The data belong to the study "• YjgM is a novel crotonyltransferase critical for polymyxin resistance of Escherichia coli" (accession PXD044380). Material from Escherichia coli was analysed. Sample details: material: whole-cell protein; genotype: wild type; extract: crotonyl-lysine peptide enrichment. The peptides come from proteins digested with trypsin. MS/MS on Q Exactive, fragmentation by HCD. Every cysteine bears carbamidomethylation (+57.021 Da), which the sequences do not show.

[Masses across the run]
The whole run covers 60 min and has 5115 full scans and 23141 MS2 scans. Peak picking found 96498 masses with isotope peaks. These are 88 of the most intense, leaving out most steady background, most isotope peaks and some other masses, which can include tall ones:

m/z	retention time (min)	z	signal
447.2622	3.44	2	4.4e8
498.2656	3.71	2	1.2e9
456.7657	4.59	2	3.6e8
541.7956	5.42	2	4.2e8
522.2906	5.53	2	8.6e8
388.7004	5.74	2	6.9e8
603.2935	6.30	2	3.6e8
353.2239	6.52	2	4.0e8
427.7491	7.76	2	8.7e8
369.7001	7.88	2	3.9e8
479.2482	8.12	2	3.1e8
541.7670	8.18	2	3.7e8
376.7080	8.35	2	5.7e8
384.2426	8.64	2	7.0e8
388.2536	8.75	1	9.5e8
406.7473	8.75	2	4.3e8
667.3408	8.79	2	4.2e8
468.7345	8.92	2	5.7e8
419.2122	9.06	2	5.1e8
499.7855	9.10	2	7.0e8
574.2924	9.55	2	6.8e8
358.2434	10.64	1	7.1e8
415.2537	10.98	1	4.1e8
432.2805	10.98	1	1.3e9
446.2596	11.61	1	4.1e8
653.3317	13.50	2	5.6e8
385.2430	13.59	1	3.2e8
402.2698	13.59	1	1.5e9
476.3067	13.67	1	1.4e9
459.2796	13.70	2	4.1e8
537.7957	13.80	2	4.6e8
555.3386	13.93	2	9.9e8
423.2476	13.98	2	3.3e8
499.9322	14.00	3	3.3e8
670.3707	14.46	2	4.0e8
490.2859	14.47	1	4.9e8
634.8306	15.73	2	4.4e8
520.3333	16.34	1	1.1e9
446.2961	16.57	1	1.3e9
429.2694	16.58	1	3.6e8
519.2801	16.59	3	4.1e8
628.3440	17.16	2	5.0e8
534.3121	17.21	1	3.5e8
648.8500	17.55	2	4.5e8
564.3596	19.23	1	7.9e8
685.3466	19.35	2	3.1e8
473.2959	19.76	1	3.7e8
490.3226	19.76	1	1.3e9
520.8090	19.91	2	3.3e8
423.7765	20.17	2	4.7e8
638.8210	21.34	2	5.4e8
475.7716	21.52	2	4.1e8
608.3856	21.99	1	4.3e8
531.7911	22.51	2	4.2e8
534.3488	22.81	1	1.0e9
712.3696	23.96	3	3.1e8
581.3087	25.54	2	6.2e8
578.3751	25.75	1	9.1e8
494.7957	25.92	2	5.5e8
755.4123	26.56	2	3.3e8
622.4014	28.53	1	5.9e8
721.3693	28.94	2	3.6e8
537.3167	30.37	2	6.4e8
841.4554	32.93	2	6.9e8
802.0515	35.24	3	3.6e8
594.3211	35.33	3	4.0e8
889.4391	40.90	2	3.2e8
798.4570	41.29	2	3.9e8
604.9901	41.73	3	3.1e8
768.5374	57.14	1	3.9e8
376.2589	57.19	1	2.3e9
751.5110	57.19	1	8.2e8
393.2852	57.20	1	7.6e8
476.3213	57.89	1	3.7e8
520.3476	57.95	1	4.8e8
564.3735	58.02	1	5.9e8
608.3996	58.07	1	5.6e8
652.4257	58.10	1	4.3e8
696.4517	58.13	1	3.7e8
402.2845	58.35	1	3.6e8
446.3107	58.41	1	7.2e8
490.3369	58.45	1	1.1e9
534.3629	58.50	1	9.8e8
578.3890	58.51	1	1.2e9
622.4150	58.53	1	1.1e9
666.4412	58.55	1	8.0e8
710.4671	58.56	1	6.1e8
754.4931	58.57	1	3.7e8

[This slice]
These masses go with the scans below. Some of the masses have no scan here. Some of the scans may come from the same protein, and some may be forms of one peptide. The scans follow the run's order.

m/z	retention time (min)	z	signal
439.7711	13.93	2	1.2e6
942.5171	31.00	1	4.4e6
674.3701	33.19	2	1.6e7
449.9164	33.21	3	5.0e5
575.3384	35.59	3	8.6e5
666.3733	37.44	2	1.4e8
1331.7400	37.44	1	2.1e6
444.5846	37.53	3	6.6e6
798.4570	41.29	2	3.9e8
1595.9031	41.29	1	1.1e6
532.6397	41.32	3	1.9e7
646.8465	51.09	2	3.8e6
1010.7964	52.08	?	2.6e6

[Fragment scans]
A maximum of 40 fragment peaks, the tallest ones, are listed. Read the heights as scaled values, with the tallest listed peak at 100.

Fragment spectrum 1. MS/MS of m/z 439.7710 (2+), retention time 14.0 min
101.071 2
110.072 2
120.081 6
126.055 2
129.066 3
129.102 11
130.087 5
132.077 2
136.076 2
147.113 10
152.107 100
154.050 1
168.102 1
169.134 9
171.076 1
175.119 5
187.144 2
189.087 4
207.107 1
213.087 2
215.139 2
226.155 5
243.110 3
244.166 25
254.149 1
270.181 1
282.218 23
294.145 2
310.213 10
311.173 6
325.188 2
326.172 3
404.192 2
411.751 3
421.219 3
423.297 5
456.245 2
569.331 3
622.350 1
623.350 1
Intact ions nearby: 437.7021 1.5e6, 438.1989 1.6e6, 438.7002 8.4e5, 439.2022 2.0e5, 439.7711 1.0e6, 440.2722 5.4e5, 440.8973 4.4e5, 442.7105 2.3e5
Annotated peaks: 147.113 is y1 +K | 244.166 is y2 +P | 456.245 is y4 +PD | 569.331 is y5 +L | 310.213 is b2 +K[Crotonyl]I | 423.297 is b3 +L | 129.102 is y1-H2O | 130.087 is y1-NH3 | 226.155 is y2-H2O | 169.134 is a1 | 282.218 is a2 | 326.172 is int(LPD)
Top candidate: K[Crotonyl]ILPDPK (0.99)

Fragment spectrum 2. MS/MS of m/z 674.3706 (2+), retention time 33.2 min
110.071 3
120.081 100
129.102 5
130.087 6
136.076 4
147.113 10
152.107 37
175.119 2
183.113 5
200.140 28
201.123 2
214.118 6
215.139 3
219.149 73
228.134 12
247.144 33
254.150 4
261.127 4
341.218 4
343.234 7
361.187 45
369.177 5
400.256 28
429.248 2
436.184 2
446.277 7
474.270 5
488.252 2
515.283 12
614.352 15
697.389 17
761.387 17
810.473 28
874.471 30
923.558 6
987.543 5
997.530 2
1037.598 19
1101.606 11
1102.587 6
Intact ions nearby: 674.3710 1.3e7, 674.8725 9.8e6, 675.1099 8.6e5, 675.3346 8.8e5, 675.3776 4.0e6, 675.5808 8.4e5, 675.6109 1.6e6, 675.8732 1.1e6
Annotated peaks: 147.113 is y1 +K | 343.234 is y2 +K[Crotonyl] | 400.256 is y3 +G | 515.283 is y4 +D | 614.352 is y5 +V | 761.387 is y6 +M[Oxidation] | 874.471 is y7 +L | 1101.606 is y9 +NI | 247.144 is b2 +FV | 361.187 is b3 +N | 474.270 is b4 +I | 129.102 is y1-H2O | 130.087 is y1-NH3 | 697.389 is y6-CH4SO | 810.473 is y7-CH4SO | 923.558 is y8-CH4SO | 1037.598 is y9-CH4SO | 219.149 is a2 | 446.277 is a4 | 200.140 is int(NI-CO) | 214.118 is int(VN) | 228.134 is int(NI) | 254.150 is int(GK[Crotonyl]) | 261.127 is int(LM[Oxidation]) | 341.218 is int(NIL) | 369.177 is int(DGK[Crotonyl]) | 488.252 is int(NILM[Oxidation]) | 120.081 is immonium F
Top candidate: FVNILM[Oxidation]VDGK[Crotonyl]K (0.99)

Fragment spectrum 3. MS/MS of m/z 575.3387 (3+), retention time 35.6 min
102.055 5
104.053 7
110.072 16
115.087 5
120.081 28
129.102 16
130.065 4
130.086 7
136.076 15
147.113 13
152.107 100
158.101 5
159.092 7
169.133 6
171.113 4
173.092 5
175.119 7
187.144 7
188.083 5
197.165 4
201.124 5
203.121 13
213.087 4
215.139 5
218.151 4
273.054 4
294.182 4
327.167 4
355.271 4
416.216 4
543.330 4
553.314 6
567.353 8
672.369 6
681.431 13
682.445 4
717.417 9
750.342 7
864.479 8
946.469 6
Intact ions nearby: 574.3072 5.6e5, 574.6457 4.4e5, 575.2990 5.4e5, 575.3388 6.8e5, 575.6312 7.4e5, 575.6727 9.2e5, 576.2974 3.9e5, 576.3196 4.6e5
Annotated peaks: 147.113 is y1 +K | 218.151 is y2 +A | 717.417 is y7 | 864.479 is y8 +F | 355.271 is b3 +KIL | 567.353 is b5 +PD | 129.102 is y1-H2O | 130.086 is y1-NH3 | 201.124 is y2-NH3 | 169.133 is b3-H2O 2+ | 102.055 is immonium E | 120.081 is immonium F
Top candidate: KILPDPK[Crotonyl]FGSELLAK (0.90)

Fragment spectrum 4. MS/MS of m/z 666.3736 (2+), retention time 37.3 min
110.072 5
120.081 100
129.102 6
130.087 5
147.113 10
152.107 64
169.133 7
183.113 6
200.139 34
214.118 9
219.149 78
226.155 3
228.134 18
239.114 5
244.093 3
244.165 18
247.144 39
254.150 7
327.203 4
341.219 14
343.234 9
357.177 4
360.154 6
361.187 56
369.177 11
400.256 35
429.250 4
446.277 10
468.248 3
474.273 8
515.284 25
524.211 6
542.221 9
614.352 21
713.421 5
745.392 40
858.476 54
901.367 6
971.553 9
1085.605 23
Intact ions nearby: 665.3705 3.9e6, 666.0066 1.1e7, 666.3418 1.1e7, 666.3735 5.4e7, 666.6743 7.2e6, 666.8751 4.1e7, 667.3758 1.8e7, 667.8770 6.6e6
Relative to scan 2, the neutral mass is about 15.99 Da lighter. Recurring here: scan 2's b2, b3, b4, y1, y2, y3, y4 and y5. Moved by the same mass: scan 2's y6 to 745.392, y7 to 858.476, y9 to 1085.605.
Annotated peaks: 147.113 is y1 +K | 343.234 is y2 +K[Crotonyl] | 400.256 is y3 +G | 515.284 is y4 +D | 614.352 is y5 +V | 745.392 is y6 +M | 858.476 is y7 +L | 971.553 is y8 +I | 1085.605 is y9 +N | 247.144 is b2 +FV | 361.187 is b3 +N | 474.273 is b4 +I | 129.102 is y1-H2O | 130.087 is y1-NH3 | 219.149 is a2 | 446.277 is a4 | 200.139 is int(NI-CO) | 214.118 is int(VN) | 226.155 is int(GK[Crotonyl]-CO) | 228.134 is int(NI) | 254.150 is int(GK[Crotonyl]) | 327.203 is int(VNI) | 341.219 is int(NIL) | 369.177 is int(DGK[Crotonyl]) | 468.248 is int(VDGK[Crotonyl]) | 120.081 is immonium F
Top candidate: FVNILMVDGK[Crotonyl]K (0.99)

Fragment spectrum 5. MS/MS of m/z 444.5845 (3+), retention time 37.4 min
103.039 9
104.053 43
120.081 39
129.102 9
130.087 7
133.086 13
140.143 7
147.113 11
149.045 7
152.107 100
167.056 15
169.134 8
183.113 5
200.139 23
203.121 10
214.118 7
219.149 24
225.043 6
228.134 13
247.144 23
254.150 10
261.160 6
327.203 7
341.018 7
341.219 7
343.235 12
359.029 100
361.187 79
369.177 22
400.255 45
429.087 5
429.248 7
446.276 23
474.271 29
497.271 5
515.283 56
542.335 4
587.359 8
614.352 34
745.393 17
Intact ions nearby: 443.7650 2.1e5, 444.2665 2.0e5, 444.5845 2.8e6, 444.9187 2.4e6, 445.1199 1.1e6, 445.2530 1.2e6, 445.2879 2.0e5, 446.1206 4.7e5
The same neutral mass as scan 4, in a different charge state and at about the same time. Recurring here: scan 4's b3, b4, y1, y2, y3, y4, y5 and y6.
Annotated peaks: 147.113 is y1 +K | 343.235 is y2 +K[Crotonyl] | 400.255 is y3 +G | 515.283 is y4 +D | 614.352 is y5 +V | 745.393 is y6 +M | 247.144 is b2 +FV | 361.187 is b3 +N | 474.271 is b4 +I | 587.359 is b5 +L | 129.102 is y1-H2O | 130.087 is y1-NH3 | 497.271 is y4-H2O | 219.149 is a2 | 446.276 is a4 | 200.139 is int(NI-CO) | 214.118 is int(VN) | 228.134 is int(NI) | 254.150 is int(GK[Crotonyl]) | 327.203 is int(VNI) | 341.219 is int(NIL) | 369.177 is int(DGK[Crotonyl]) | 104.053 is immonium M | 120.081 is immonium F
Top candidate: FVNILMVDGK[Crotonyl]K (0.99)

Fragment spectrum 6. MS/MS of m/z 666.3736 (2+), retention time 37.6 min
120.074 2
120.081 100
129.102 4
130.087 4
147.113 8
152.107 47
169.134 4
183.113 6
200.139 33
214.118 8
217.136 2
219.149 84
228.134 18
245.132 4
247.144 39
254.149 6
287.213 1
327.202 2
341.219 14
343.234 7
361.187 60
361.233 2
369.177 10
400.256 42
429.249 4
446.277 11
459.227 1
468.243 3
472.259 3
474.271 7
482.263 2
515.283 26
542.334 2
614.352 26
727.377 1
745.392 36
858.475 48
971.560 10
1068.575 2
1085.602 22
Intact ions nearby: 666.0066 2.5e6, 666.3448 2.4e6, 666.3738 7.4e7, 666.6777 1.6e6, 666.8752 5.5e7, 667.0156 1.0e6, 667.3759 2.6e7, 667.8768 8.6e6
Same precursor as scan 4 and at about the same time. Recurring here: that scan's y2, y3, y4, y5, y6, y7, y8 and y9.
Annotated peaks: 147.113 is y1 +K | 343.234 is y2 +K[Crotonyl] | 400.256 is y3 +G | 515.283 is y4 +D | 614.352 is y5 +V | 745.392 is y6 +M | 858.475 is y7 +L | 971.560 is y8 +I | 1085.602 is y9 +N | 247.144 is b2 +FV | 361.187 is b3 +N | 474.271 is b4 +I | 129.102 is y1-H2O | 130.087 is y1-NH3 | 727.377 is y6-H2O | 1068.575 is y9-NH3 | 219.149 is a2 | 446.277 is a4 | 200.139 is int(NI-CO) | 214.118 is int(VN) | 217.136 is int(LM-CO) | 228.134 is int(NI) | 245.132 is int(LM) | 254.149 is int(GK[Crotonyl]) | 327.202 is int(VNI) | 341.219 is int(NIL) | 369.177 is int(DGK[Crotonyl]) | 459.227 is int(LMVD) | 468.243 is int(VDGK[Crotonyl]) | 472.259 is int(NILM) | 120.081 is immonium F
Top candidate: FVNILMVDGK[Crotonyl]K (0.99)

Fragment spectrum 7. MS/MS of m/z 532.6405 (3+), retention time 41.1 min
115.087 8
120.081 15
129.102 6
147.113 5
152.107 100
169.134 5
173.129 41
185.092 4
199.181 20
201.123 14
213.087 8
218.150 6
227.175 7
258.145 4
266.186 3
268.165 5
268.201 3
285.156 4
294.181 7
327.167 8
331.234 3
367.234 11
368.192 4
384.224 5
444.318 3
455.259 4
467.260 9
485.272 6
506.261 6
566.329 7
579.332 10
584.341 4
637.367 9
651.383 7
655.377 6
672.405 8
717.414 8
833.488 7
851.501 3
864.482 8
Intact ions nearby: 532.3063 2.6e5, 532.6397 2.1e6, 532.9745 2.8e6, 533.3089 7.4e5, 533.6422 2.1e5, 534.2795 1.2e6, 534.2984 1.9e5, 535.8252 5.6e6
Relative to scan 3, this peptide measures about 128.09 Da lighter. Recurring here: scan 3's y1, y2, y7 and y8. Moved by the same mass: scan 3's b3 to 227.175 (b2 here).
Annotated peaks: 147.113 is y1 +K | 218.150 is y2 +A | 331.234 is y3 +L | 444.318 is y4 +L | 717.414 is y7 +GSE | 864.482 is y8 +F | 579.332 is y10 2+ +PK[Crotonyl] | 227.175 is b2 +IL | 129.102 is y1-H2O | 201.123 is y2-NH3 | 199.181 is a2 | 506.261 is int(PDPK[Crotonyl]) | 120.081 is immonium F
Top candidate: ILPDPK[Crotonyl]FGSELLAK (0.99)

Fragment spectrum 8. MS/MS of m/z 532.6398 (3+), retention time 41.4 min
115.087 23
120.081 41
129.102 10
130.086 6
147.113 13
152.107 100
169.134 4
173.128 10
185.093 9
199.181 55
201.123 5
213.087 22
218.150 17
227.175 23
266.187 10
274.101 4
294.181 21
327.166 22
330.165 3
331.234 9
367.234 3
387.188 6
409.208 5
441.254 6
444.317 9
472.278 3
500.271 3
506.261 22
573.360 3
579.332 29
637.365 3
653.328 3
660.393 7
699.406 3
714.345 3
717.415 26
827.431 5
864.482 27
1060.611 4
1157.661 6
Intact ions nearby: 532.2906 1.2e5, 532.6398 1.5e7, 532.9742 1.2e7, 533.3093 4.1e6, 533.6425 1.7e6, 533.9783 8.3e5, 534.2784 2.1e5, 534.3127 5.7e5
Same precursor as scan 7 and at about the same time. The peaks in common include that scan's b2, y1, y2, y3, y4, y7, y8 and y10 2+.
Annotated peaks: 147.113 is y1 +K | 218.150 is y2 +A | 331.234 is y3 +L | 444.317 is y4 +L | 573.360 is y5 +E | 660.393 is y6 +S | 717.415 is y7 +G | 864.482 is y8 +F | 1060.611 is y9 +K[Crotonyl] | 1157.661 is y10 +P | 579.332 is y10 2+ | 227.175 is b2 +IL | 129.102 is y1-H2O | 130.086 is y1-NH3 | 201.123 is y2-NH3 | 699.406 is y7-H2O | 199.181 is a2 | 185.093 is int(PD-CO) | 213.087 is int(PD) | 266.187 is int(PK[Crotonyl]-CO) | 294.181 is int(PK[Crotonyl]) | 330.165 is int(SEL) | 387.188 is int(GSEL) | 409.208 is int(DPK[Crotonyl]) | 506.261 is int(PDPK[Crotonyl]) | 653.328 is int(PDPK[Crotonyl]F) | 714.345 is int(PK[Crotonyl]FGSE) | 120.081 is immonium F
Top candidate: ILPDPK[Crotonyl]FGSELLAK (0.99)

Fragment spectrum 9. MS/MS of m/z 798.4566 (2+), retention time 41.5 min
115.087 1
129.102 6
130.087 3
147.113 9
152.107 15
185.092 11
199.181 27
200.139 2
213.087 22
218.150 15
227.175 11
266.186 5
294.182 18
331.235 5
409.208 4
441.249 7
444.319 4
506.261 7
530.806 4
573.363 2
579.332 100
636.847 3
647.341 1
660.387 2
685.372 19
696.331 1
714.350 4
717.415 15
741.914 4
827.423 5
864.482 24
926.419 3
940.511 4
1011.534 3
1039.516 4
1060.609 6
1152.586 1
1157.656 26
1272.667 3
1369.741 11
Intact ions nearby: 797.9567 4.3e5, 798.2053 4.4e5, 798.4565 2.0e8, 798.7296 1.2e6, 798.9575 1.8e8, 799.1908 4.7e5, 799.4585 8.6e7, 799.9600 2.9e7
Same neutral mass as scan 7, at another charge and at about the same time. The peaks in common include scan 7's b2, y1, y2, y3, y4, y7, y8 and y10 2+.
Annotated peaks: 147.113 is y1 +K | 218.150 is y2 +A | 331.235 is y3 +L | 444.319 is y4 +L | 573.363 is y5 +E | 660.387 is y6 +S | 717.415 is y7 +G | 864.482 is y8 +F | 1060.609 is y9 +K[Crotonyl] | 530.806 is y9 2+ | 1157.656 is y10 +P | 579.332 is y10 2+ | 636.847 is y11 2+ +D | 1369.741 is y12 +P | 685.372 is y12 2+ | 741.914 is y13 2+ +L | 227.175 is b2 +IL | 1152.586 is b10 | 129.102 is y1-H2O | 130.087 is y1-NH3 | 200.139 is y2-H2O | 199.181 is a2 | 185.092 is int(PD-CO) | 213.087 is int(PD) | 266.186 is int(PK[Crotonyl]-CO) | 294.182 is int(PK[Crotonyl]) | 409.208 is int(DPK[Crotonyl]) | 441.249 is int(PK[Crotonyl]F) | 506.261 is int(PDPK[Crotonyl]) | 714.350 is int(PK[Crotonyl]FGSE)
Top candidate: ILPDPK[Crotonyl]FGSELLAK (0.99)

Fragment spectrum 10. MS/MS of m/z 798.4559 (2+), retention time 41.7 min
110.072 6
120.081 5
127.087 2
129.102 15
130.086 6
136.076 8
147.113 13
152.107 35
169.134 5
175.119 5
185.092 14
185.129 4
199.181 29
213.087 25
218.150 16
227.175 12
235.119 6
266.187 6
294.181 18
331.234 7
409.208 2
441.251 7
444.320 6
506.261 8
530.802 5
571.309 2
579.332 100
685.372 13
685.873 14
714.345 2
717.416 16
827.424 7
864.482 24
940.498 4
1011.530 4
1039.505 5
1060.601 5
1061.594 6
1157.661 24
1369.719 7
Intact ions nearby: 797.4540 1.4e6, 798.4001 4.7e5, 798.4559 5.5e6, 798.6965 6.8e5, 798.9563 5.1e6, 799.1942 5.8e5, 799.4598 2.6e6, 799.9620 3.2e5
Same neutral mass as scan 8, at another charge and at about the same time. Shared peaks include scan 8's y2, y3, y4, y7, y8, y9, y10 and y10 2+.
Annotated peaks: 147.113 is y1 +K | 218.150 is y2 +A | 331.234 is y3 +L | 444.320 is y4 +L | 717.416 is y7 +GSE | 864.482 is y8 +F | 1060.601 is y9 +K[Crotonyl] | 530.802 is y9 2+ | 1157.661 is y10 +P | 579.332 is y10 2+ | 685.372 is y12 2+ +PD | 227.175 is b2 +IL | 129.102 is y1-H2O | 130.086 is y1-NH3 | 199.181 is a2 | 185.092 is int(PD-CO) | 185.129 is int(LA) | 213.087 is int(PD) | 266.187 is int(PK[Crotonyl]-CO) | 294.181 is int(PK[Crotonyl]) | 409.208 is int(DPK[Crotonyl]) | 441.251 is int(PK[Crotonyl]F) | 506.261 is int(PDPK[Crotonyl]) | 714.345 is int(PK[Crotonyl]FGSE) | 120.081 is immonium F | 685.873 is y12 2+ iso1
Top candidate: ILPDPK[Crotonyl]FGSELLAK (0.99)

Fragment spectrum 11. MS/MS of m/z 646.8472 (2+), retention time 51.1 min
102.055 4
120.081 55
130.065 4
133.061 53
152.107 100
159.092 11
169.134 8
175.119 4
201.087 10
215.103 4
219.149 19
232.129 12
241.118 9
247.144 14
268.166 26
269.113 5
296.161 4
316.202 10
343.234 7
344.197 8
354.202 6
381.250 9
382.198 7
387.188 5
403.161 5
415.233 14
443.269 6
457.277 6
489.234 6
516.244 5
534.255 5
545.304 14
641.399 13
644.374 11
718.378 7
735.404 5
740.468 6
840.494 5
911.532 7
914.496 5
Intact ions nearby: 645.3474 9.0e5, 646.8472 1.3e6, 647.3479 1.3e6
Annotated peaks: 133.061 is y1 +N | 232.129 is y2 +V | 534.255 is b5 | 718.378 is b7 +LA | 914.496 is b8 +K[Crotonyl] | 215.103 is y2-NH3 | 403.161 is b4-H2O | 516.244 is b5-H2O | 381.250 is int(LAK[Crotonyl]) | 387.188 is int(GSEL) | 415.233 is int(AK[Crotonyl]F) | 102.055 is immonium E | 120.081 is immonium F
Top candidate: FGSELLAK[Crotonyl]FVN (0.90)

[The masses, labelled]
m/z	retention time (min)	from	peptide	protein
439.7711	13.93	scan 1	K[Crotonyl]ILPDPK	rpsG
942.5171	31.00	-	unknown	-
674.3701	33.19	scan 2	FVNILM[Oxidation]VDGK[Crotonyl]K	rpsG
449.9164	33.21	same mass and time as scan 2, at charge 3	FVNILM[Oxidation]VDGK[Crotonyl]K	rpsG
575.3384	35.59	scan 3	KILPDPK[Crotonyl]FGSELLAK	rpsG
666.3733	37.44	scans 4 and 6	FVNILMVDGK[Crotonyl]K	rpsG
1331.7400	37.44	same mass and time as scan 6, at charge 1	FVNILMVDGK[Crotonyl]K	rpsG
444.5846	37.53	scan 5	FVNILMVDGK[Crotonyl]K	rpsG
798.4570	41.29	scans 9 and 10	ILPDPK[Crotonyl]FGSELLAK	rpsG
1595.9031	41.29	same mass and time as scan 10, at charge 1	ILPDPK[Crotonyl]FGSELLAK	rpsG
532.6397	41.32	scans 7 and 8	ILPDPK[Crotonyl]FGSELLAK	rpsG
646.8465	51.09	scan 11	FGSELLAK[Crotonyl]FVN	rpsG
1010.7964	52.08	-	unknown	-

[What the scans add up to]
- Scans 1, 2, 3, 4, 5, 6, 7, 8, 9, 10 and 11: 5 peptides of Small ribosomal subunit protein uS7 (rpsG, P02359). These scans cover residues 11-36 of its 179 residues.